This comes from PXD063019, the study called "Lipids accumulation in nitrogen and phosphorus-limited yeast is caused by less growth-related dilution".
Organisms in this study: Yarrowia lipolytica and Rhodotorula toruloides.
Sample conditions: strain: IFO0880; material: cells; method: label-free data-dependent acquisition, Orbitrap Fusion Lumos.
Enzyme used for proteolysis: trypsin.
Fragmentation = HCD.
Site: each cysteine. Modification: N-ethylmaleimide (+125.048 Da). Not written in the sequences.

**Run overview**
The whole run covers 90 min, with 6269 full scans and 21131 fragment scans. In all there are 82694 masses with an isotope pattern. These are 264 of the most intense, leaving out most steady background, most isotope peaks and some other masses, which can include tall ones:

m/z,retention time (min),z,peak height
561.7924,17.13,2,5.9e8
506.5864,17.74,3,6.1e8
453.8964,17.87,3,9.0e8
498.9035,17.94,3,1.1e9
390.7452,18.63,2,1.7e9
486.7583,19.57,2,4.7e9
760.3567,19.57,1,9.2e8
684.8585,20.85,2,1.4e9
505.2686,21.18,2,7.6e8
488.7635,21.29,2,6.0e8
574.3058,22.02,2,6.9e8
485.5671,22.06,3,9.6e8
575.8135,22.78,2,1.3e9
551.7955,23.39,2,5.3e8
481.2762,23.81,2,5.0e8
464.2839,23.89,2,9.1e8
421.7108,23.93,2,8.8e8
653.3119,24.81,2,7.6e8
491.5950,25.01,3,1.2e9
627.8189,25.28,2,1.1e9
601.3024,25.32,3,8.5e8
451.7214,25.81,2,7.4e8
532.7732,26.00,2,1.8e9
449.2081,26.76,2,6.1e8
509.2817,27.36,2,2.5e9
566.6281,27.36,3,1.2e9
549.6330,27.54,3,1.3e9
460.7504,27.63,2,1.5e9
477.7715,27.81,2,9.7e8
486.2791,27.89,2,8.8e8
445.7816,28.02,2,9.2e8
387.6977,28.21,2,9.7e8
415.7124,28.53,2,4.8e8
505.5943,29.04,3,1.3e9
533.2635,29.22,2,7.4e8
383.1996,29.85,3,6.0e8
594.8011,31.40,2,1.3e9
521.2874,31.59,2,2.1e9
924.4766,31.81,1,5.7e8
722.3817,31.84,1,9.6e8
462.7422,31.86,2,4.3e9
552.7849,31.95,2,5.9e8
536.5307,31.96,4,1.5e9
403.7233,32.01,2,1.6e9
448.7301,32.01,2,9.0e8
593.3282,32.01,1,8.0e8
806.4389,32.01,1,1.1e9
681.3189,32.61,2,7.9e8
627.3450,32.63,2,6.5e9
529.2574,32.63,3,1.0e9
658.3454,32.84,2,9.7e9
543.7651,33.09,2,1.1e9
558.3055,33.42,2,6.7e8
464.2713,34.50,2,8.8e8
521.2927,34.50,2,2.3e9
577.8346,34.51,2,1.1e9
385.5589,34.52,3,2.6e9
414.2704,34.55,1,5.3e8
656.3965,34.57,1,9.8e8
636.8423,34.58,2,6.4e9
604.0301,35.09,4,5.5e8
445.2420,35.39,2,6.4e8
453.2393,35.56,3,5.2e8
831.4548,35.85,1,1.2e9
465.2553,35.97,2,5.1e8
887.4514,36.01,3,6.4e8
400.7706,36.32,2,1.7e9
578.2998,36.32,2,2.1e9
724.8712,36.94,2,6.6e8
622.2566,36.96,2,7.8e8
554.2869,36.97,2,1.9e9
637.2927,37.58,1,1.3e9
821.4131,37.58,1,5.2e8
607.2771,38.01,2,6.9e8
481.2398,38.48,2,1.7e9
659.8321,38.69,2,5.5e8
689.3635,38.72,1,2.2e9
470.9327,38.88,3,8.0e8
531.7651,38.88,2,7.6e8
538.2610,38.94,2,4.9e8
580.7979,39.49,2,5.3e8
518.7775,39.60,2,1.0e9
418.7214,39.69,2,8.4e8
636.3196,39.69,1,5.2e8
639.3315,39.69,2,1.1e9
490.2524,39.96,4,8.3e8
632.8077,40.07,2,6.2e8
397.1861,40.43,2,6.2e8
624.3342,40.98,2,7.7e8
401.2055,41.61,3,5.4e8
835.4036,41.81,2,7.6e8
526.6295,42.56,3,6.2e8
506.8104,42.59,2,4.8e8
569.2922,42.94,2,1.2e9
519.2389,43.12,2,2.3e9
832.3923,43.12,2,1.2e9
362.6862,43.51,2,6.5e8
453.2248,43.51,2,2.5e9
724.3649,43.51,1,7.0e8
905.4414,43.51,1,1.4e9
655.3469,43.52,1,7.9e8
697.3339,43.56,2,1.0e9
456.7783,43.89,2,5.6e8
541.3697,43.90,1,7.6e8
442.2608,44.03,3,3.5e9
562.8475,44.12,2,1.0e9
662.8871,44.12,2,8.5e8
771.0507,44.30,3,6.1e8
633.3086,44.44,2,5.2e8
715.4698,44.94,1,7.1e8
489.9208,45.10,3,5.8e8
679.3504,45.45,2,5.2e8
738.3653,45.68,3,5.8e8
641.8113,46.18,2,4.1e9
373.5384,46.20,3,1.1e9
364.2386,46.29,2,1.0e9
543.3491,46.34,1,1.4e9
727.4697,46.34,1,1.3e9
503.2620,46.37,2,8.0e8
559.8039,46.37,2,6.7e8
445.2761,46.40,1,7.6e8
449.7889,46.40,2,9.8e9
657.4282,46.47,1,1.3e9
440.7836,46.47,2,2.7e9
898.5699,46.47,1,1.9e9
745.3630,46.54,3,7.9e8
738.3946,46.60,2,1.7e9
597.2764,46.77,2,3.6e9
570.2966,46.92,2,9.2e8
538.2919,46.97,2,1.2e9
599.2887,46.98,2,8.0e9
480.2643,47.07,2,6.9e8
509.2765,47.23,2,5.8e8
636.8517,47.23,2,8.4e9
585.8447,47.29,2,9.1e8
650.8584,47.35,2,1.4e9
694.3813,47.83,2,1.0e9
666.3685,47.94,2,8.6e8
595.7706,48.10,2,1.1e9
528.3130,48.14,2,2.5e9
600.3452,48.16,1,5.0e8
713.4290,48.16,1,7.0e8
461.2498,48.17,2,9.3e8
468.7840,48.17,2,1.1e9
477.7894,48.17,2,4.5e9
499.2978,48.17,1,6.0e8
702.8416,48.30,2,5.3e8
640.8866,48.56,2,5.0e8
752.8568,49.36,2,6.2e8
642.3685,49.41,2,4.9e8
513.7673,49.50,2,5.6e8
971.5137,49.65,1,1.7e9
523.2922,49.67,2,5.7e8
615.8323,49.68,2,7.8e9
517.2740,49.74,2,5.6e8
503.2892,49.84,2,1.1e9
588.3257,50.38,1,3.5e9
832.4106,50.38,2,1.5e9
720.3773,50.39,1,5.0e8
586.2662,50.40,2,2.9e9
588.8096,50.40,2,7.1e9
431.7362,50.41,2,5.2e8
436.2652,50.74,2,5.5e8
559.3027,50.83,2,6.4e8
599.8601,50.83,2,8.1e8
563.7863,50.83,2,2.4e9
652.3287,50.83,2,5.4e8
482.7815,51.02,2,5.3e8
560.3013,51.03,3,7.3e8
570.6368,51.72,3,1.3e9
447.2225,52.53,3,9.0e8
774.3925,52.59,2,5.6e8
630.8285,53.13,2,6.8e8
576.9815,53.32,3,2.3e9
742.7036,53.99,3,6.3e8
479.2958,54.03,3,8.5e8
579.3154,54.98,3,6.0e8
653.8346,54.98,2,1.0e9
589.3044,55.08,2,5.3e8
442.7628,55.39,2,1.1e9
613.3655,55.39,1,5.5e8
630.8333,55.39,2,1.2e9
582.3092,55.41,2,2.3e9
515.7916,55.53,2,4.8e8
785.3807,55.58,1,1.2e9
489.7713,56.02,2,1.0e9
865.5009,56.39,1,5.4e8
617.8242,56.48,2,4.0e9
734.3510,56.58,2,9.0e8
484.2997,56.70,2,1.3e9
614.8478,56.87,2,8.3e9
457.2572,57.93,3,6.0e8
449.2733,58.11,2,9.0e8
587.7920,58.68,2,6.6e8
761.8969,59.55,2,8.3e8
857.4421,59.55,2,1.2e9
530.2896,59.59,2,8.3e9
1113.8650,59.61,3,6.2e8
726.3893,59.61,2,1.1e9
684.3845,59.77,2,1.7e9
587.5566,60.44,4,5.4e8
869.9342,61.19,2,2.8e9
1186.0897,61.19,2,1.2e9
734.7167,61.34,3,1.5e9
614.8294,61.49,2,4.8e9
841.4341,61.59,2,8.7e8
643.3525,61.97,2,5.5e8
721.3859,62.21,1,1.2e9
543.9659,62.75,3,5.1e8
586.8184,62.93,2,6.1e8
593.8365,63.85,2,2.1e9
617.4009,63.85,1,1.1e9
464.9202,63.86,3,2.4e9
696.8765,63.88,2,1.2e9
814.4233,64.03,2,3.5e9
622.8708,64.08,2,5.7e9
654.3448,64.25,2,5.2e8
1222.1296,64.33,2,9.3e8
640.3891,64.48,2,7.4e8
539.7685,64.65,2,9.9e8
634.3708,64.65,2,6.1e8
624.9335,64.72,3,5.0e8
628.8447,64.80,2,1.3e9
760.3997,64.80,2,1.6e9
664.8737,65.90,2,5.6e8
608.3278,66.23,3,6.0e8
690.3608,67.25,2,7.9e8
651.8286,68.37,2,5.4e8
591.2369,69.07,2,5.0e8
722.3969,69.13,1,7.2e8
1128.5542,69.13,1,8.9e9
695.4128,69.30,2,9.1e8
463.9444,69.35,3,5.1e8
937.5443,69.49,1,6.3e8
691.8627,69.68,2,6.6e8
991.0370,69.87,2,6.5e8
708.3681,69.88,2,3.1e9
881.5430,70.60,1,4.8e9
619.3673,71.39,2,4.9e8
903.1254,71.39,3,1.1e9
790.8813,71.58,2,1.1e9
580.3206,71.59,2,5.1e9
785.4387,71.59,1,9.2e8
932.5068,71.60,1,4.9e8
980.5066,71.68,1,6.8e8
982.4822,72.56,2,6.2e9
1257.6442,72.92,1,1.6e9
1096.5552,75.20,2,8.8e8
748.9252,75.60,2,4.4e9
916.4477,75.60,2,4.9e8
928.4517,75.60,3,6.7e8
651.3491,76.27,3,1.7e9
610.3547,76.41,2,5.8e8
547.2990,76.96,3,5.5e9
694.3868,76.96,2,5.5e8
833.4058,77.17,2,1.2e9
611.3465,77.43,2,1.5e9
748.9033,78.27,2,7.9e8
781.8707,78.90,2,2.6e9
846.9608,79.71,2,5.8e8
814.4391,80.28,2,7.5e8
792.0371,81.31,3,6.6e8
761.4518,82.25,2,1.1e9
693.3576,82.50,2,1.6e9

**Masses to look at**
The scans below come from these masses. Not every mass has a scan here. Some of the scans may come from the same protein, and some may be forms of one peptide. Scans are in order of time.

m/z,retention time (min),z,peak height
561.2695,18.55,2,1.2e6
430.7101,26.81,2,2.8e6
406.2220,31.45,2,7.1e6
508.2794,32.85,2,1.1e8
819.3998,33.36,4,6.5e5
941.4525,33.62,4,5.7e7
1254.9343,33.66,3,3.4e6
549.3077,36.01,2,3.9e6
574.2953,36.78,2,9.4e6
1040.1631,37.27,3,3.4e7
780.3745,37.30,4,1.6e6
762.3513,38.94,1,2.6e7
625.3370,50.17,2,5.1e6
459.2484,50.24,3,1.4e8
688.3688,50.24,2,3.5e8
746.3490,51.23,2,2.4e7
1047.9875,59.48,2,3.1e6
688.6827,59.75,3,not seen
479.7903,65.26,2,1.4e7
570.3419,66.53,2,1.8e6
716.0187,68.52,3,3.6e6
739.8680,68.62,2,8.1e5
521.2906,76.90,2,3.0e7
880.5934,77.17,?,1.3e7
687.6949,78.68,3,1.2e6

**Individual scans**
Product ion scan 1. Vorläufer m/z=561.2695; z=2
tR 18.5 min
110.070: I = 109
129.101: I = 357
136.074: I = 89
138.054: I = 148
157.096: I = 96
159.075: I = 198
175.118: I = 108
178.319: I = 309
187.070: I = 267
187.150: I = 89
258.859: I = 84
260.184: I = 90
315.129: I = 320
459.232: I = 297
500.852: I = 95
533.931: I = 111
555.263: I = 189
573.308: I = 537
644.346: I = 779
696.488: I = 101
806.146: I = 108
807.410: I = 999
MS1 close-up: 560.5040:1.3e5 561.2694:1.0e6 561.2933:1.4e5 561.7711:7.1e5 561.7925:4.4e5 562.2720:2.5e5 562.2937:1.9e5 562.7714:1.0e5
Assigned peaks: 175.118 [y1], 573.308 [y5], 644.346 [y6], 807.410 [y7], 187.070 [b2], 315.129 [b3], 159.075 [a2], 136.074 [imm. Y]
Possible peptides:
  DAQYAGNVQR (near certain)

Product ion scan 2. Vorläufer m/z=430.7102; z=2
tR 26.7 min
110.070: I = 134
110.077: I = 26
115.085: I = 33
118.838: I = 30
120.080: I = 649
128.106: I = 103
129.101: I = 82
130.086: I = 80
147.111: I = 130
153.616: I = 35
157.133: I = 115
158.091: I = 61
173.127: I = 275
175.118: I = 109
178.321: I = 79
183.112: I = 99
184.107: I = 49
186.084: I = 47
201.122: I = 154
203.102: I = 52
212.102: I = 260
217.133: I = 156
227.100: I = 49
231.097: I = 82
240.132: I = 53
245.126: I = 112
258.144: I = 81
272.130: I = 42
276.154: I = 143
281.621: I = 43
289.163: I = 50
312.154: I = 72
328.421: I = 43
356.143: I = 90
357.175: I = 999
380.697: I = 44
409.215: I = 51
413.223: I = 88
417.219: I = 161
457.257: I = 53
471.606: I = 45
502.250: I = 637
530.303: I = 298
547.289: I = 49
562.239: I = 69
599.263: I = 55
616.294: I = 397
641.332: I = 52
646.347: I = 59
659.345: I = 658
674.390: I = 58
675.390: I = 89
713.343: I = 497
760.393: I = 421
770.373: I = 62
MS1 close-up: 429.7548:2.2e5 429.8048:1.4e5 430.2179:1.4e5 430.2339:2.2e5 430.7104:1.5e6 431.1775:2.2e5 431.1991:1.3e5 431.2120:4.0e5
Assigned peaks: 147.111 [y1], 276.154 [y2], 502.250 [y4], 616.294 [y5], 713.343 [y6], 357.175 [y6^2+], 245.126 [b2], 129.101 [y1-18], 130.086 [y1-17], 258.144 [y2-18], 599.263 [y5-17], 217.133 [a2], 184.107 [internal PN-28], 212.102 [internal PN], 227.100 [internal PE], 356.143 [internal PEE], 120.080 [imm. F]
Possible peptides:
  FPNPEEK (very likely)

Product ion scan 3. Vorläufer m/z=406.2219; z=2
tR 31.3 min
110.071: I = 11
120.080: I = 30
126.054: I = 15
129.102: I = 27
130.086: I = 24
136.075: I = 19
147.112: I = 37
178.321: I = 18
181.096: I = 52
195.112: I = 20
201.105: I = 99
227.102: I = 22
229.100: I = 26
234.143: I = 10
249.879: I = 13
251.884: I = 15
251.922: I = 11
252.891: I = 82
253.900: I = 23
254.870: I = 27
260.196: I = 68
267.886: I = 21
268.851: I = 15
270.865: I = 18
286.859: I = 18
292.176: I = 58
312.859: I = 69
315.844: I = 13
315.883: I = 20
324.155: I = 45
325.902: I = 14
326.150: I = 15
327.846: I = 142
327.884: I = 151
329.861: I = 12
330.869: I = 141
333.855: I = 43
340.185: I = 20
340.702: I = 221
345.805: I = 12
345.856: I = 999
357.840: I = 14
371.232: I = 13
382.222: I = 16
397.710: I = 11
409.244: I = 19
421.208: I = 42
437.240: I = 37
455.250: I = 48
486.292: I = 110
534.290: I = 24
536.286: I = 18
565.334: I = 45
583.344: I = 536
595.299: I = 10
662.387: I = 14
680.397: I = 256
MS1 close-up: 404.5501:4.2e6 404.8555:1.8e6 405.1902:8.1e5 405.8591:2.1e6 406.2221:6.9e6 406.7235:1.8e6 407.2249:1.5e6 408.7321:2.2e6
Assigned peaks: 147.112 [y1], 260.196 [y2], 486.292 [y4], 583.344 [y5], 292.176 [y5^2+], 680.397 [y6], 340.702 [y6^2+], 229.100 [b2], 326.150 [b3], 129.102 [y1-18], 130.086 [y1-17], 371.232 [y3-18], 565.334 [y5-18], 662.387 [y6-18], 201.105 [a2], 397.710 [parent-17^2+], 324.155 [internal PPE], 340.185 [internal PEI], 421.208 [internal PPPE], 437.240 [internal PPEI], 534.290 [internal PPPEI]
Possible peptides:
  MPPPEIK (near certain)

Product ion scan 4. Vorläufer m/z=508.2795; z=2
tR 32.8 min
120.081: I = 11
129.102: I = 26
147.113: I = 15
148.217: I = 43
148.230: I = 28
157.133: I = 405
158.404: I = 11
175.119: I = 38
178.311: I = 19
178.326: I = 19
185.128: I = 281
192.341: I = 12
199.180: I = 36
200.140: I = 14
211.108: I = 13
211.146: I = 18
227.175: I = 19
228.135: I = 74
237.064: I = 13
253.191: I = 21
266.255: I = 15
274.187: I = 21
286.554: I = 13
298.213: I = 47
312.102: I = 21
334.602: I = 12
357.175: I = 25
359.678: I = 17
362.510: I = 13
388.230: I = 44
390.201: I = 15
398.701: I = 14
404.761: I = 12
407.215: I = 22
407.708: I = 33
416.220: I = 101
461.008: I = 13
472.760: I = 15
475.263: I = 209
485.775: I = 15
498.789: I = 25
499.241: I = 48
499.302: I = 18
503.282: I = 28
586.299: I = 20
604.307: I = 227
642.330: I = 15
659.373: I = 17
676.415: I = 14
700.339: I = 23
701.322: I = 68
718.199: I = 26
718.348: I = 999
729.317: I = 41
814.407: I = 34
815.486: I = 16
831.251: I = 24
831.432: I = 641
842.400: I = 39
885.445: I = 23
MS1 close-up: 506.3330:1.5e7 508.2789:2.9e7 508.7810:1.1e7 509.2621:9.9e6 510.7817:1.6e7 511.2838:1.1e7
Assigned peaks: 175.119 [y1], 274.187 [y2], 388.230 [y3], 475.263 [y4], 604.307 [y5], 718.348 [y6], 359.678 [y6^2+], 831.432 [y7], 416.220 [y7^2+], 472.760 [y8^2+], 185.128 [b2], 298.213 [b3], 586.299 [y5-18], 700.339 [y6-18], 701.322 [y6-17], 814.407 [y7-17], 407.215 [y7-18^2+], 407.708 [y7-17^2+], 157.133 [a2], 199.180 [internal LI-28], 200.140 [internal IN-28], 227.175 [internal LI], 228.135 [internal IN], 357.175 [internal INE]
Possible peptides:
  ALINESNVR (near certain)

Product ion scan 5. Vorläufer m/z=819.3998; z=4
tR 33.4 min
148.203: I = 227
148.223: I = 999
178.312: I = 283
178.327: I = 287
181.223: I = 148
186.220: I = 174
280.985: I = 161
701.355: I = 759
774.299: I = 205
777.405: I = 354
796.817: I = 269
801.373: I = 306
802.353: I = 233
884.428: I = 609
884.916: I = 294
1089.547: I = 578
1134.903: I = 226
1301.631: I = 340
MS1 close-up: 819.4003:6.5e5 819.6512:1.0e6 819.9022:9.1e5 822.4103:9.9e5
Assigned peaks: 777.405 [y7], 1089.547 [y10], 1301.631 [y12], 884.428 [y17^2+], 701.355 [b7]
Possible peptides:
  RTTSGPTPPPSAASQAPNPASPDPSQPAAEPHR (toss-up)

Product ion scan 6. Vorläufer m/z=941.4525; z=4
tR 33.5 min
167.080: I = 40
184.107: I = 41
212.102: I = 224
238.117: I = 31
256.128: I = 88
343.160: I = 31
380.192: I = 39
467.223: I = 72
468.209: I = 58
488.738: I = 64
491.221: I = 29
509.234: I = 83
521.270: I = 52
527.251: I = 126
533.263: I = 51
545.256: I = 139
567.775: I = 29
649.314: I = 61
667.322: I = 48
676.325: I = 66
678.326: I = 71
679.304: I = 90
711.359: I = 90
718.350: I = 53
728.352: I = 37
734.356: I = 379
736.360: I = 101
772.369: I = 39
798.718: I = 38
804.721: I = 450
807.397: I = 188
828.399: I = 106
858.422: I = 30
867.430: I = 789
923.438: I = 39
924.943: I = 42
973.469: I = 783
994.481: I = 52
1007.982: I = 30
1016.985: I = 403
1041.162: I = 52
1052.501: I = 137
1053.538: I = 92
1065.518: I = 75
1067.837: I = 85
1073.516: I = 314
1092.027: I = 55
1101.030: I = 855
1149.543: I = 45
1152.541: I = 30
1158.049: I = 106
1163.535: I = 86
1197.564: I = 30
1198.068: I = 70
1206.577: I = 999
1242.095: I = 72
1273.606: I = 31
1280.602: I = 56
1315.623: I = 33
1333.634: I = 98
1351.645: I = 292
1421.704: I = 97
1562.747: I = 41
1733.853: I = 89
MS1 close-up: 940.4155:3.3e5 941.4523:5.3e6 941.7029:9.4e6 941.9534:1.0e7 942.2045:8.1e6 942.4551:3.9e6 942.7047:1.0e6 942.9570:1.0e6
Assigned peaks: 1053.538 [y9], 1421.704 [y13], 711.359 [y13^2+], 1733.853 [y16], 867.430 [y16^2+], 924.943 [y17^2+], 973.469 [y18^2+], 649.314 [y18^3+], 1016.985 [y19^2+], 678.326 [y19^3+], 1052.501 [y20^2+], 1101.030 [y21^2+], 734.356 [y21^3+], 1158.049 [y22^2+], 772.369 [y22^3+], 1206.577 [y23^2+], 804.721 [y23^3+], 1242.095 [y24^2+], 828.399 [y24^3+], 1041.162 [y31^3+], 1073.516 [y32^3+], 545.256 [b6], 923.438 [b10], 994.481 [b11], 1065.518 [b12], 1152.541 [b13], 1280.602 [b14], 1351.645 [b15], 1562.747 [b17], 858.422 [y16-18^2+], 1007.982 [y19-18^2+], 1092.027 [y21-18^2+], 1149.543 [y22-17^2+], 1197.564 [y23-18^2+], 1198.068 [y23-17^2+], 1333.634 [b15-18], 184.107 [internal PN-28], 212.102 [internal PN], 238.117 [internal GPT-18], 256.128 [internal GPT], 343.160 [internal TSGP], 380.192 [internal APNP], 467.223 [internal PNPAS], 468.209 [internal PASPD], 521.270 [internal PPPSAA]
Possible peptides:
  TTSGPTPPPSAASQAPNPASPDPSQPAAEPHRETQTGK (very likely)

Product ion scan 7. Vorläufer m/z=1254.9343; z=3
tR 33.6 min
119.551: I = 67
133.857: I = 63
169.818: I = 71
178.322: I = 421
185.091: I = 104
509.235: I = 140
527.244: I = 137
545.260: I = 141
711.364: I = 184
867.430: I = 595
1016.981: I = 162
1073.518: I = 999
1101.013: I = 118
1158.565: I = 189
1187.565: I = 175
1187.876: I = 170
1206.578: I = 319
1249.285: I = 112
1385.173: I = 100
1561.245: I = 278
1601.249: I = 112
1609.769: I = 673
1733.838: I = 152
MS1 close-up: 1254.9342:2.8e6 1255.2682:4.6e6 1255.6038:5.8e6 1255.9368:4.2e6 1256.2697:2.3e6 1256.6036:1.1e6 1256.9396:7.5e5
Same neutral mass as scan 6, at another charge and at about the same time. The peaks in common include that scan's b6, y13^2+, y16, y16^2+, y19^2+, y21^2+ and y23^2+.
Assigned peaks: 711.364 [y13^2+], 1733.838 [y16], 867.430 [y16^2+], 1016.981 [y19^2+], 1101.013 [y21^2+], 1206.578 [y23^2+], 1385.173 [y27^2+], 1561.245 [y31^2+], 1609.769 [y32^2+], 1158.565 [y35^3+], 1187.565 [y36^3+], 545.260 [b6], 1601.249 [y32-17^2+], 185.091 [b2-18], 527.244 [b6-18], 1249.285 [parent-17^3+]
Possible peptides:
  TTSGPTPPPSAASQAPNPASPDPSQPAAEPHRETQTGK (toss-up)

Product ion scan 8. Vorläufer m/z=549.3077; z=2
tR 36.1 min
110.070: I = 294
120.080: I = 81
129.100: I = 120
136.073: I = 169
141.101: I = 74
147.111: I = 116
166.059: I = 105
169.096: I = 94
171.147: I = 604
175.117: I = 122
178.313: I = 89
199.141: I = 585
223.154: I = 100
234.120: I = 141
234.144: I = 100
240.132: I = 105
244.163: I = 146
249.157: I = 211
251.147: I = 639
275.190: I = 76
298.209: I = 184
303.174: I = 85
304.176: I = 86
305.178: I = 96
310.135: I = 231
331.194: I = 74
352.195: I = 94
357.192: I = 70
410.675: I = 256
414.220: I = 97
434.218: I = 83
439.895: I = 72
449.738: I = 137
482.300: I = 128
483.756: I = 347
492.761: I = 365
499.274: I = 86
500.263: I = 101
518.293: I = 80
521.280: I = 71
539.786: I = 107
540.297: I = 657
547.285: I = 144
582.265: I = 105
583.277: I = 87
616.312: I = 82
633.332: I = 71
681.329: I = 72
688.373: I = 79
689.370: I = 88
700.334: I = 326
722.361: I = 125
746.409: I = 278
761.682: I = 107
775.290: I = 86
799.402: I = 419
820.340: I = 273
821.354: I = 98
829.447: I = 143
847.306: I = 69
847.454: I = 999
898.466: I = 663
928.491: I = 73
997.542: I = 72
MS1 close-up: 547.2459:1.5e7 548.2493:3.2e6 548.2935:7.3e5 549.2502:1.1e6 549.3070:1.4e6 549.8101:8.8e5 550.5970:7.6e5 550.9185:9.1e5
Assigned peaks: 175.117 [y1], 482.300 [y4], 746.409 [y6], 847.454 [y7], 492.761 [y8^2+], 251.147 [b2], 352.195 [b3], 616.312 [b5], 829.447 [y7-18], 483.756 [y8-18^2+], 223.154 [a2], 540.297 [parent-18^2+], 110.070 [imm. H], 136.073 [imm. Y]
Possible peptides:
  LHTTYPLPR (likely)
Apparently also in the isolation window: VVVVMDHVAK, charge 2, m/z 548.81; its peaks: 147.111 [y1], 199.141 [b2], 298.209 [b3], 700.334 [y6], 799.402 [y7], 898.466 [y8], 997.542 [y9]

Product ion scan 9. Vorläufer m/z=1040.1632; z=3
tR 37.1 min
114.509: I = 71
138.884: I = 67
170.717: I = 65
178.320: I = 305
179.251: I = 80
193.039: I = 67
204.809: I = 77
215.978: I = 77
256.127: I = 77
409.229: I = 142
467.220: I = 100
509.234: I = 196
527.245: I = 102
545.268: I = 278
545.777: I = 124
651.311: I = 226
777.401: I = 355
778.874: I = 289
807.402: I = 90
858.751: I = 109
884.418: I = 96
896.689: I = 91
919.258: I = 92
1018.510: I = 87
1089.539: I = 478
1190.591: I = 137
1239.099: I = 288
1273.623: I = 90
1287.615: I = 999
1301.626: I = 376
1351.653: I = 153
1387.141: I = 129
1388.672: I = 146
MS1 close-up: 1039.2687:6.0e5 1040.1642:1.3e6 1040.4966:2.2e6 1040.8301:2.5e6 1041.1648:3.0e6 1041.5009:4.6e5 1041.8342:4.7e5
Compared with scan 6, this peptide measures about 644.31 Da lighter. Shared peaks include that scan's b15. Moved by the same mass, divided by the ion's charge: scan 6's y9 to 409.229 (y3 here), y13 to 777.401 (y7 here), y16 to 1089.539 (y10 here), y16^2+ to 545.268 (y10^2+ here), y18^2+ to 651.311 (y12^2+ here).
Assigned peaks: 409.229 [y3], 777.401 [y7], 1089.539 [y10], 545.268 [y10^2+], 1301.626 [y12], 651.311 [y12^2+], 1388.672 [y13], 778.874 [y15^2+], 884.418 [y17^2+], 1190.591 [y24^2+], 1239.099 [y25^2+], 1287.615 [y26^2+], 1351.653 [b15], 527.245 [b6-18], 256.127 [internal GPT], 467.220 [internal PNPAS]
Possible peptides:
  TTSGPTPPPSAASQAPNPASPDPSQPAAEPHR (very likely)

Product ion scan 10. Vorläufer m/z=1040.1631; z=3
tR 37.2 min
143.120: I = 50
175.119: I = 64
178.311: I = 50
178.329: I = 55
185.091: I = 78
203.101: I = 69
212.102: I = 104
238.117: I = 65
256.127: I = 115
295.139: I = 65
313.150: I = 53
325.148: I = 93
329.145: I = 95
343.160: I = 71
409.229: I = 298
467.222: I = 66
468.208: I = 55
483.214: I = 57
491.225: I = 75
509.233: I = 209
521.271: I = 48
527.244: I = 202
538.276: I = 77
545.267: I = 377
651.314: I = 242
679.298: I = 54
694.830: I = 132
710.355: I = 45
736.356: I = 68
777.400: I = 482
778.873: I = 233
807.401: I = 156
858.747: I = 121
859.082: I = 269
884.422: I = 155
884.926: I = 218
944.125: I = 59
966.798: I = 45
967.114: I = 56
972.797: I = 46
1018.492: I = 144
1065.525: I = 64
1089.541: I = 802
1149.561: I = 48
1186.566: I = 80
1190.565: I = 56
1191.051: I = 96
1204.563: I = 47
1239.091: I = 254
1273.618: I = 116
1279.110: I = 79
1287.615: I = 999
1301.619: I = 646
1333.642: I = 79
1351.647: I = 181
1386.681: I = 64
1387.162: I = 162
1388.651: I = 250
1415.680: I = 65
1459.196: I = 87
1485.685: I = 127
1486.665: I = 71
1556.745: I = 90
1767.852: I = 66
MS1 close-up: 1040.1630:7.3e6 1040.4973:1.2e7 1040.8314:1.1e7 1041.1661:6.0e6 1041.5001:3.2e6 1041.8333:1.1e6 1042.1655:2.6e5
Same precursor as scan 9 and at about the same time. Recurring here: that scan's y12, y12^2+, y13, y15^2+, y17^2+, y24^2+, y25^2+ and y26^2+.
Assigned peaks: 175.119 [y1], 409.229 [y3], 538.276 [y4], 777.400 [y7], 1089.541 [y10], 1204.563 [y11], 1301.619 [y12], 651.314 [y12^2+], 1388.651 [y13], 694.830 [y13^2+], 1556.745 [y15], 778.873 [y15^2+], 1767.852 [y17], 884.422 [y17^2+], 1190.565 [y24^2+], 1239.091 [y25^2+], 1287.615 [y26^2+], 1386.681 [y28^2+], 972.797 [y30^3+], 203.101 [b2], 1065.525 [b12], 1351.647 [b15], 1186.566 [y11-18], 1279.110 [y26-17^2+], 185.091 [b2-18], 329.145 [b4-18], 527.244 [b6-18], 1333.642 [b15-18], 212.102 [internal PN], 238.117 [internal GPT-18], 256.127 [internal GPT], 295.139 [internal PSQ-18], 313.150 [internal PSQ], 343.160 [internal TSGP], 467.222 [internal PNPAS], 468.208 [internal PASPD], 521.271 [internal PPPSAA], 884.926 [y17^2+ M+1]
Possible peptides:
  TTSGPTPPPSAASQAPNPASPDPSQPAAEPHR (near certain)

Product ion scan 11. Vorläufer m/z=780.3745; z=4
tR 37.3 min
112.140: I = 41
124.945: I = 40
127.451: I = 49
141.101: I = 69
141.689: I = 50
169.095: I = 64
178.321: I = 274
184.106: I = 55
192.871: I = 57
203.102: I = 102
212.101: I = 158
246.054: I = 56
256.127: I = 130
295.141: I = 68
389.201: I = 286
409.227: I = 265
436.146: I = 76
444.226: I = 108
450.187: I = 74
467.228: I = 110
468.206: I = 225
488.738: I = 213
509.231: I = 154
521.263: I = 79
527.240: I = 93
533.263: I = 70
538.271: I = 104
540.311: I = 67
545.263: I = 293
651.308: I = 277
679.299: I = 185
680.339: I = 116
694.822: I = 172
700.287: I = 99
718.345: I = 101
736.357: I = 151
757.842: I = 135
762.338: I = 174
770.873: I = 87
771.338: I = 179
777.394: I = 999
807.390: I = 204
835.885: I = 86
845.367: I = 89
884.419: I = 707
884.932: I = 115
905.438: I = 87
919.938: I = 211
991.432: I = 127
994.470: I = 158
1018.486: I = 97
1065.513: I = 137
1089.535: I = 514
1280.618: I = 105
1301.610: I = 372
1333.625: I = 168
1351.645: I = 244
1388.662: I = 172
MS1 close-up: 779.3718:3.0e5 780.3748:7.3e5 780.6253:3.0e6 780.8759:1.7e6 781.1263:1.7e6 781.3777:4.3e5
The same neutral mass as scan 9, at another charge and at about the same time. Recurring here: scan 9's b15, y3, y7, y10, y12, y12^2+, y13 and y17^2+.
Assigned peaks: 409.227 [y3], 538.271 [y4], 680.339 [y6], 777.394 [y7], 389.201 [y7^2+], 1089.535 [y10], 1301.610 [y12], 651.308 [y12^2+], 1388.662 [y13], 694.822 [y13^2+], 835.885 [y16^2+], 884.419 [y17^2+], 919.938 [y18^2+], 203.102 [b2], 545.263 [b6], 994.470 [b11], 1065.513 [b12], 1280.618 [b14], 1351.645 [b15], 444.226 [y8-18^2+], 1018.486 [y20-18^2+], 527.240 [b6-18], 905.438 [b10-18], 1333.625 [b15-18], 141.101 [internal AP-28], 169.095 [internal AP], 184.106 [internal PN-28], 212.101 [internal PN], 256.127 [internal GPT], 468.206 [internal PASPD]
Possible peptides:
  TTSGPTPPPSAASQAPNPASPDPSQPAAEPHR (very likely)

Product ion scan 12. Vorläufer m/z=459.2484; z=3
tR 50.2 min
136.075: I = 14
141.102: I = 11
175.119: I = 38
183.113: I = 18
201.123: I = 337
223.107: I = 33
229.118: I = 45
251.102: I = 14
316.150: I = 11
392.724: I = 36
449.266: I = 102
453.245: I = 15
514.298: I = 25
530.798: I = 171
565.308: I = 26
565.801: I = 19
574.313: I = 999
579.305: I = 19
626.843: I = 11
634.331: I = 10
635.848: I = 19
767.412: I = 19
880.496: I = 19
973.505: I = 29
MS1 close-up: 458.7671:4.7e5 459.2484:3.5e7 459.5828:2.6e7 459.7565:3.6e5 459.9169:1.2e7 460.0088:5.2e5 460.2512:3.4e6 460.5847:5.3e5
Assigned peaks: 175.119 [y1], 514.298 [y4], 392.724 [y6^2+], 449.266 [y7^2+], 530.798 [y8^2+], 574.313 [y9^2+], 229.118 [b2], 316.150 [b3], 767.412 [y6-17], 880.496 [y7-17], 565.308 [y9-18^2+], 565.801 [y9-17^2+], 201.123 [a2], 453.245 [parent-18^3+], 223.107 [internal SY-28], 251.102 [internal SY], 136.075 [imm. Y]
Possible peptides:
  DLSYLNRPLER (near certain)

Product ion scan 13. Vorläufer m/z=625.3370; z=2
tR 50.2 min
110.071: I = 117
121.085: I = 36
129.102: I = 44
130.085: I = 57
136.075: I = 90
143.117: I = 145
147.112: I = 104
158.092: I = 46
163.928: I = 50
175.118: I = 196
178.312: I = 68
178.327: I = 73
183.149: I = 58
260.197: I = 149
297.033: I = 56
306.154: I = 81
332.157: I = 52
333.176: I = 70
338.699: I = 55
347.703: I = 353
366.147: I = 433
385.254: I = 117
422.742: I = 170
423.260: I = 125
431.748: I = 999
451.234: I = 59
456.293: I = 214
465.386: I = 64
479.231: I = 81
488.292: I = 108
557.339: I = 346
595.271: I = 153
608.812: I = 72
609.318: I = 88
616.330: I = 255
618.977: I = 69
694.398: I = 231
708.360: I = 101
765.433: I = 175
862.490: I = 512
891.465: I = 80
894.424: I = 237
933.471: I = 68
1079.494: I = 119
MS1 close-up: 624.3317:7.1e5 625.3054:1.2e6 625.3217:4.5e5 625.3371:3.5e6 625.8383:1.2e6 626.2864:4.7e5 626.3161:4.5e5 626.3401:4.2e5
Assigned peaks: 175.118 [y1], 385.254 [y3], 456.293 [y4], 557.339 [y5], 694.398 [y6], 347.703 [y6^2+], 765.433 [y7], 862.490 [y8], 431.748 [y8^2+], 488.292 [y9^2+], 158.092 [y1-17], 338.699 [y6-18^2+], 422.742 [y8-18^2+], 616.330 [parent-18^2+], 306.154 [internal PAH], 110.071 [imm. H], 136.075 [imm. Y]
Possible peptides:
  (-17.03)-QYLPAHTAPIR (near certain)
Apparently also in the isolation window: GINAGEIDFADK, charge 2, m/z 625.31; its peaks: 147.112 [y1], 333.176 [y3], 595.271 [y5], 708.360 [y6], 894.424 [y8], 1079.494 [y10]

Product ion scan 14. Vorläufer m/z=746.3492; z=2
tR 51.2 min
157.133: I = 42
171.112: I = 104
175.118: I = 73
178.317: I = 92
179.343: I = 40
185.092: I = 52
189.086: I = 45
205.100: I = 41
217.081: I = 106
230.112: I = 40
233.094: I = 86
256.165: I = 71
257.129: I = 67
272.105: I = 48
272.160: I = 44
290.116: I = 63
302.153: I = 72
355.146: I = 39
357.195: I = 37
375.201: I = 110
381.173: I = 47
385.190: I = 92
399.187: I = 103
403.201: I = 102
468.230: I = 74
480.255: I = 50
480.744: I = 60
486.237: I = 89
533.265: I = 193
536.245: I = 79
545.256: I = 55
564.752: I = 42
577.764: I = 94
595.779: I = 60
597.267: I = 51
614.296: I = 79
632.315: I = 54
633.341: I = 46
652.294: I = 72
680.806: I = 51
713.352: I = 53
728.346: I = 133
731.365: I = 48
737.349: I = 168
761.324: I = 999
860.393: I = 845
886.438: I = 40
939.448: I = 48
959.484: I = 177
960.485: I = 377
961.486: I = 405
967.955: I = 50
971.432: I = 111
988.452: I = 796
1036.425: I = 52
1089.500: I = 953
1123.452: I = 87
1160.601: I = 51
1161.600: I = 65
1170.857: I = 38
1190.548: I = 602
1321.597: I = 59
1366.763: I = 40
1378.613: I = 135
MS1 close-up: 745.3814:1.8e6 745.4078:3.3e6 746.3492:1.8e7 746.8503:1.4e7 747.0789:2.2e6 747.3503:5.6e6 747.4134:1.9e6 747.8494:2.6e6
Assigned peaks: 175.118 [y1], 375.201 [y3], 533.265 [y5], 761.324 [y6], 381.173 [y6^2+], 860.393 [y7], 988.452 [y8], 1089.500 [y9], 545.256 [y9^2+], 1190.548 [y10], 595.779 [y10^2+], 1321.597 [y11], 1378.613 [y12], 171.112 [b2], 302.153 [b3], 403.201 [b4], 632.315 [b6], 731.365 [b7], 357.195 [y3-18], 971.432 [y8-17], 536.245 [y9-18^2+], 652.294 [y11-18^2+], 680.806 [y12-18^2+], 385.190 [b4-18], 486.237 [b5-18], 614.296 [b6-18], 713.352 [b7-18], 737.349 [parent-18^2+], 205.100 [internal MT-28], 230.112 [internal TQ], 233.094 [internal MT], 272.105 [internal GMT-18], 290.116 [internal GMT]
Possible peptides:
  LGMTTQVCSAAER (near certain)

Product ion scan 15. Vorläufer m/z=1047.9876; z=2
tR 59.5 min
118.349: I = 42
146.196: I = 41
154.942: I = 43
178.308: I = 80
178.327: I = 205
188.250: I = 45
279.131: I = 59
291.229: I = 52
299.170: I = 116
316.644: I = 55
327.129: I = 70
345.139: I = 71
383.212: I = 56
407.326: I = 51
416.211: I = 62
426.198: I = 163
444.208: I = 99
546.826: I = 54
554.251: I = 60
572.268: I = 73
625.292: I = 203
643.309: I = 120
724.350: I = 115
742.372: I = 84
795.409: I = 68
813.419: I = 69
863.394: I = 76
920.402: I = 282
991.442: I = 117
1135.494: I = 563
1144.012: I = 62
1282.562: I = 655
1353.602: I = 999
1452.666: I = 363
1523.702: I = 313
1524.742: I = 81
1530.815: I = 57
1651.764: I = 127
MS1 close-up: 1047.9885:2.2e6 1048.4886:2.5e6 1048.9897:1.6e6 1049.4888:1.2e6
Assigned peaks: 920.402 [y10], 991.442 [y11], 1135.494 [y13], 1282.562 [y14], 1353.602 [y15], 1452.666 [y16], 1523.702 [y17], 1651.764 [y18], 345.139 [b4], 444.208 [b5], 572.268 [b6], 643.309 [b7], 742.372 [b8], 327.129 [b4-18], 426.198 [b5-18], 554.251 [b6-18], 625.292 [b7-18], 416.211 [a5], 299.170 [internal AVQ]
Possible peptides:
  EGSAVQAVAFSGAGGTGGGPMMR (very likely)

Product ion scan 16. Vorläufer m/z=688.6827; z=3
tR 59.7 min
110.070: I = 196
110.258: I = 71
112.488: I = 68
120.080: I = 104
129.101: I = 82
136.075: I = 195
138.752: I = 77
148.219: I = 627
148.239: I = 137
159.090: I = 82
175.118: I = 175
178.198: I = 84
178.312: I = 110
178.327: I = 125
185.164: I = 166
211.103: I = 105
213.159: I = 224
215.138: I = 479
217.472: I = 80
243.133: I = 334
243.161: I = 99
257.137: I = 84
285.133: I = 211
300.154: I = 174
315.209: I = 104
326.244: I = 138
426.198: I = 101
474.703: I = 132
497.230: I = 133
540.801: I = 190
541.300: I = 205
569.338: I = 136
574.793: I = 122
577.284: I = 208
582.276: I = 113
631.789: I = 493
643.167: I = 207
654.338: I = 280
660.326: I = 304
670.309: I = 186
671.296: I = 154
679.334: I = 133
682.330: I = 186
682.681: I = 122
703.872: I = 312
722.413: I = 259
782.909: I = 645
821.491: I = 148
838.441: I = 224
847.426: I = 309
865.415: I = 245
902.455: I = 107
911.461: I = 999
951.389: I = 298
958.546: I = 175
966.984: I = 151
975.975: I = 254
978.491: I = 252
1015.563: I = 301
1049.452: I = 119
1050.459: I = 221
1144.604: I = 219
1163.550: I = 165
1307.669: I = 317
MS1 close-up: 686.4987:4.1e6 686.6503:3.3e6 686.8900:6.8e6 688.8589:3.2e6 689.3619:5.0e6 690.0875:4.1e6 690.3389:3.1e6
Assigned peaks: 175.118 [y1], 722.413 [y6], 821.491 [y7], 958.546 [y8], 1015.563 [y9], 1144.604 [y10], 1307.669 [y11], 654.338 [y11^2+], 703.872 [y12^2+], 782.909 [y14^2+], 847.426 [y15^2+], 911.461 [y17^2+], 975.975 [y18^2+], 243.133 [b2], 300.154 [b3], 902.455 [y17-18^2+], 966.984 [y18-18^2+], 215.138 [a2], 682.681 [parent-18^3+], 110.070 [imm. H], 136.075 [imm. Y]
Possible peptides:
  LEGAEGTVYEGHVYAISLR (near certain)

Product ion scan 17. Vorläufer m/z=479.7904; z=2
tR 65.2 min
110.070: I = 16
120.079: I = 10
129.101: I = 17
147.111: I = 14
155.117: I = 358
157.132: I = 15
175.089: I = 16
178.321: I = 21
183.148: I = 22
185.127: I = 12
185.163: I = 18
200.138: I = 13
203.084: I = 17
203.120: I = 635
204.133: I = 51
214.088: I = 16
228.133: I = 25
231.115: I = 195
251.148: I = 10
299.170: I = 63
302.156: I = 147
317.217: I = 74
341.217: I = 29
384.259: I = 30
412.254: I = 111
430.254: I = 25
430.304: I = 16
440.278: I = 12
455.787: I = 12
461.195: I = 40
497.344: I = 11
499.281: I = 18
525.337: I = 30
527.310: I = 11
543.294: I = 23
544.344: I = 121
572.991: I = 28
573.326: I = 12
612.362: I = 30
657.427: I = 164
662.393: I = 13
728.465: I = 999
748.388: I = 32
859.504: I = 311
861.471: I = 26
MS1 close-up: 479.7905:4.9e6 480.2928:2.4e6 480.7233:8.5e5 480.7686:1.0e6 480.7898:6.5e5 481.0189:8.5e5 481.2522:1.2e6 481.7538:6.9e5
Assigned peaks: 147.111 [y1], 204.133 [y2], 317.217 [y3], 430.304 [y4], 544.344 [y5], 657.427 [y6], 728.465 [y7], 859.504 [y8], 430.254 [y8^2+], 231.115 [b2], 302.156 [b3], 129.101 [y1-18], 527.310 [y5-17], 203.120 [a2], 157.132 [internal AI-28], 175.089 [internal MA-28], 185.127 [internal AI], 200.138 [internal IN-28], 203.084 [internal MA], 228.133 [internal IN], 299.170 [internal AIN], 341.217 [internal INI], 412.254 [internal AINI]
Possible peptides:
  VMAINILGK (near certain)

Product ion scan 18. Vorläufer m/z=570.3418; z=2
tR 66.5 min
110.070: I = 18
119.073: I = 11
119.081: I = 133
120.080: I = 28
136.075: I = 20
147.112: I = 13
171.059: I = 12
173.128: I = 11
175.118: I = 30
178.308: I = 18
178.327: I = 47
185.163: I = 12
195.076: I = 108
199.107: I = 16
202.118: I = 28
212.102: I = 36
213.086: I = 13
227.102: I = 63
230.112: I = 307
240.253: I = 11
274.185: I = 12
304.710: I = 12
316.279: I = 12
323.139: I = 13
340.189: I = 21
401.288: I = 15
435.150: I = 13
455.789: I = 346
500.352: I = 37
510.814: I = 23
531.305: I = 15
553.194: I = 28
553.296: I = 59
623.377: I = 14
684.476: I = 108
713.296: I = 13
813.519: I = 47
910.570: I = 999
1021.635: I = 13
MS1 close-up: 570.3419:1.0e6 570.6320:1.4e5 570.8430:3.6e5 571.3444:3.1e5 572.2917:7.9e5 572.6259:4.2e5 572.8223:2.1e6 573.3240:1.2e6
Assigned peaks: 175.118 [y1], 401.288 [y3], 500.352 [y4], 684.476 [y6], 813.519 [y7], 910.570 [y8], 455.789 [y8^2+], 230.112 [b2], 510.814 [y9-18^2+], 212.102 [b2-18], 213.086 [b2-17], 202.118 [a2], 199.107 [internal PE-28], 227.102 [internal PE], 340.189 [internal PEL], 623.377 [internal PELAVL]
Possible peptides:
  TQPELAVLIR (near certain)

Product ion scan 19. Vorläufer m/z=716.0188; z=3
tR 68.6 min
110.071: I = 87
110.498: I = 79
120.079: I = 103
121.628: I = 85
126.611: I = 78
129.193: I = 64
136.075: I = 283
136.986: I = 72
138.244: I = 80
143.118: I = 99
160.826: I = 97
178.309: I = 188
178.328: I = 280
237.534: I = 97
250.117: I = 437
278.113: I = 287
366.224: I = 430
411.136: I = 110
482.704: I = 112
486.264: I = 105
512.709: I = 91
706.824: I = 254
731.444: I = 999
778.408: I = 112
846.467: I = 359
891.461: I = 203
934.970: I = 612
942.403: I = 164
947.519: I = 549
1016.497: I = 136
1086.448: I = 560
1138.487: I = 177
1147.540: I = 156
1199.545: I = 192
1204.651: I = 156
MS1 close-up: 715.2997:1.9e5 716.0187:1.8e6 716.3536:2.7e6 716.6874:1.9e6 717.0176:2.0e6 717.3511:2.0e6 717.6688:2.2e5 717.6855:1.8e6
Assigned peaks: 731.444 [y6], 366.224 [y6^2+], 846.467 [y7], 947.519 [y8], 1204.651 [y11], 778.408 [y14^2+], 891.461 [y16^2+], 934.970 [y17^2+], 1016.497 [y18^2+], 278.113 [b2], 942.403 [b8], 1086.448 [b10], 1199.545 [b11], 250.117 [a2], 110.071 [imm. H], 120.079 [imm. F], 136.075 [imm. Y]
Possible peptides:
  NYSPEHDVSGITDPFLQVK (near certain)

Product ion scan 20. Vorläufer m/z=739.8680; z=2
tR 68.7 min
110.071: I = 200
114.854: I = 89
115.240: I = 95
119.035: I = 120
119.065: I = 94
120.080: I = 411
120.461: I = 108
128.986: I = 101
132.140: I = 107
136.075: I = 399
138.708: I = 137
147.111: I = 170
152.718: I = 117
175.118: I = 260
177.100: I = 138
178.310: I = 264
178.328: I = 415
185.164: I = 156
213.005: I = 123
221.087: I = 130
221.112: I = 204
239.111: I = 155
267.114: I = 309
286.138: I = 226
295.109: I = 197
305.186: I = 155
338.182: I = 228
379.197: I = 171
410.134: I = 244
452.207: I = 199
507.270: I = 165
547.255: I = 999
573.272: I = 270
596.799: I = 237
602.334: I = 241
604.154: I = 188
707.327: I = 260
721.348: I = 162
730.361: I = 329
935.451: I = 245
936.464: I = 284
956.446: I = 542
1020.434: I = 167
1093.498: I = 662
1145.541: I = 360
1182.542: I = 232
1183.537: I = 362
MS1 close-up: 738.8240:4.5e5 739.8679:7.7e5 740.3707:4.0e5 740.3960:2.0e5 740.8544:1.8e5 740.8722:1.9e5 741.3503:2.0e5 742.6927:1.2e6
Assigned peaks: no assignments
Possible peptides: no confident match

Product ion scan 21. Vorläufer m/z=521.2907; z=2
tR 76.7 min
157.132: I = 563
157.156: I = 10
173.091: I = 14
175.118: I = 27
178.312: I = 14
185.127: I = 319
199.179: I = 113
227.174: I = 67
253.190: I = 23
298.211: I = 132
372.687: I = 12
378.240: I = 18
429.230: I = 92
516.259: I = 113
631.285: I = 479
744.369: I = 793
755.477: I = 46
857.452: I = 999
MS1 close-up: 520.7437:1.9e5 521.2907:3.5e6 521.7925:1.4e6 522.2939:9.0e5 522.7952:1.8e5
Assigned peaks: 175.118 [y1], 516.259 [y3], 631.285 [y4], 744.369 [y5], 372.687 [y5^2+], 857.452 [y6], 429.230 [y6^2+], 185.127 [b2], 298.211 [b3], 157.132 [a2], 199.179 [internal II-28], 227.174 [internal II]
Possible peptides:
  AIILDCLR (near certain)

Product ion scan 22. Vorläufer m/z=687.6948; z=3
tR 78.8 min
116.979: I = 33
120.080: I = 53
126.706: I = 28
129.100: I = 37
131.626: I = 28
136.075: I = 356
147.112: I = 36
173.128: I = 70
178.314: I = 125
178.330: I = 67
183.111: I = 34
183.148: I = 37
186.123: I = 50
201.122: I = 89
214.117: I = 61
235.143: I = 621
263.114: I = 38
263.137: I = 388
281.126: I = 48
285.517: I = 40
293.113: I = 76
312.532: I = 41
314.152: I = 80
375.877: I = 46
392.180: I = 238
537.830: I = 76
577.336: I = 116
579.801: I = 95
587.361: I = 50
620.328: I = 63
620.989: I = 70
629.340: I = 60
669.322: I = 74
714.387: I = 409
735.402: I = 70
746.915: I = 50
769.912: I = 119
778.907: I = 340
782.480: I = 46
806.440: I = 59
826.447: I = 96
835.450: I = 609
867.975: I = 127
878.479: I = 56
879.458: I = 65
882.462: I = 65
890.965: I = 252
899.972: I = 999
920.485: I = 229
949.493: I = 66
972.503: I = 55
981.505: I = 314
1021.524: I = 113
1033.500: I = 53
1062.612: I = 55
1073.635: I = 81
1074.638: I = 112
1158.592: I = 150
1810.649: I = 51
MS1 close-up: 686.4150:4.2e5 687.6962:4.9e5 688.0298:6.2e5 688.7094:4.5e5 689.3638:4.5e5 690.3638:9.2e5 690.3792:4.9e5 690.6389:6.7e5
Assigned peaks: 147.112 [y1], 577.336 [y5], 920.485 [y8], 1021.524 [y9], 1158.592 [y10], 579.801 [y10^2+], 629.340 [y11^2+], 714.387 [y13^2+], 778.907 [y14^2+], 835.450 [y15^2+], 899.972 [y16^2+], 981.505 [y17^2+], 263.137 [b2], 392.180 [b3], 129.100 [y1-18], 620.328 [y11-18^2+], 826.447 [y15-18^2+], 867.975 [y16-64^2+], 890.965 [y16-18^2+], 972.503 [y17-18^2+], 235.143 [a2], 293.113 [internal YE], 120.080 [imm. F], 136.075 [imm. Y]
Possible peptides:
  VYELEGLVHTPM(+15.99)VPFSVK (near certain)

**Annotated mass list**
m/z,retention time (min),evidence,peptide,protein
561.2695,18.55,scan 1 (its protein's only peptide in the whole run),DAQYAGNVQR,Major facilitator superfamily domain-containing protein (A0A2S9ZXL2) (rests on one peptide)
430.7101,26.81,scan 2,FPNPEEK,Phosphoglucomutase 1 (A0A2T0ACE9)
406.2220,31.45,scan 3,MPPPEIK,AP-1 complex subunit gamma (A0A0K3CII3)
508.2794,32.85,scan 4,ALINESNVR,AP-1 complex subunit gamma (A0A0K3CII3)
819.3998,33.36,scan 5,RTTSGPTPPPSAASQAPNPASPDPSQPAAEPHR (uncertain),"Mitochondrial import inner membrane translocase subunit TIM50 (A0A0K3CJ73), if the peptide is right"
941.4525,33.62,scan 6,TTSGPTPPPSAASQAPNPASPDPSQPAAEPHRETQTGK,Mitochondrial import inner membrane translocase subunit TIM50 (A0A0K3CJ73)
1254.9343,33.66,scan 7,TTSGPTPPPSAASQAPNPASPDPSQPAAEPHRETQTGK (uncertain),"Mitochondrial import inner membrane translocase subunit TIM50 (A0A0K3CJ73), if the peptide is right"
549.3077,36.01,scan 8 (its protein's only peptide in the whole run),LHTTYPLPR (uncertain),"Proteophosphoglycan ppg4 (A0A0K3CN24), if the peptide is right (rests on one peptide)"
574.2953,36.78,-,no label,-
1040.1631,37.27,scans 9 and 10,TTSGPTPPPSAASQAPNPASPDPSQPAAEPHR,Mitochondrial import inner membrane translocase subunit TIM50 (A0A0K3CJ73)
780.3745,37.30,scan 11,TTSGPTPPPSAASQAPNPASPDPSQPAAEPHR,Mitochondrial import inner membrane translocase subunit TIM50 (A0A0K3CJ73)
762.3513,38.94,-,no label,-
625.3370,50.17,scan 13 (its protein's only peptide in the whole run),(-17.03)-QYLPAHTAPIR,RHTO0S05e05732g1_1 (A0A061B0V5) (rests on one peptide)
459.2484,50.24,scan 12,DLSYLNRPLER,Mitochondrial import inner membrane translocase subunit TIM50 (A0A0K3CJ73)
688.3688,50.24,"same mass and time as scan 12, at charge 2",DLSYLNRPLER,Mitochondrial import inner membrane translocase subunit TIM50 (A0A0K3CJ73)
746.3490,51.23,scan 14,LGMTTQVCSAAER,AP-1 complex subunit gamma (A0A0K3CII3)
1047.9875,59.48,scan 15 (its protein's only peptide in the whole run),EGSAVQAVAFSGAGGTGGGPMMR,F-box domain-containing protein (A0A2S9ZYT3) (rests on one peptide)
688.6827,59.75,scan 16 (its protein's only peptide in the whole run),LEGAEGTVYEGHVYAISLR,BY PROTMAP: gi|472583750|gb|EMS21374.1| ubiquitin-conjugating enzyme E2 C [Rhodosporidium toruloides NP11] gi|647402168|emb|CDR48448.1| RHTO0S18e00276g1_1 [Rhodosporidium toruloides] (A0A0K3C9Q0) (rests on one peptide)
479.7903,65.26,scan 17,VMAINILGK,AP-1 complex subunit gamma (A0A0K3CII3)
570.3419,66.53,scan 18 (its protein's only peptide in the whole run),TQPELAVLIR,non-specific serine/threonine protein kinase (A0A511KC91) (rests on one peptide)
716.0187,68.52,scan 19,NYSPEHDVSGITDPFLQVK,AP-1 complex subunit gamma (A0A0K3CII3)
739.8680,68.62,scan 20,no label,-
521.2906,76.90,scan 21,AIILDCLR,AP-1 complex subunit gamma (A0A0K3CII3)
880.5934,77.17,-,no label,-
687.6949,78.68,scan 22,VYELEGLVHTPM(+15.99)VPFSVK,Phosphoglucomutase 1 (A0A2T0ACE9)

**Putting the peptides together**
- Scans 2 and 22: 2 peptides of Phosphoglucomutase 1 (AAT19DRAFT_13711, A0A2T0ACE9). These scans cover residues 145-162 and 302-308 of its 629 residues.
- Scans 3, 4, 14, 17, 19 and 21: 6 peptides of AP-1 complex subunit gamma (FGENESH: predicted gene_10.167, A0A0K3CII3). These scans cover residues 228-246, 305-313, 346-353, 369-377, 396-408 and 593-599 of its 849 residues.
- Scans 6, 9, 10, 11 and 12: 3 peptides of Mitochondrial import inner membrane translocase subunit TIM50 (FGENESH: predicted gene_8.261, A0A0K3CJ73). These scans cover residues 29-66 and 347-357 of its 536 residues. Scans 5 and 7 may belong here too.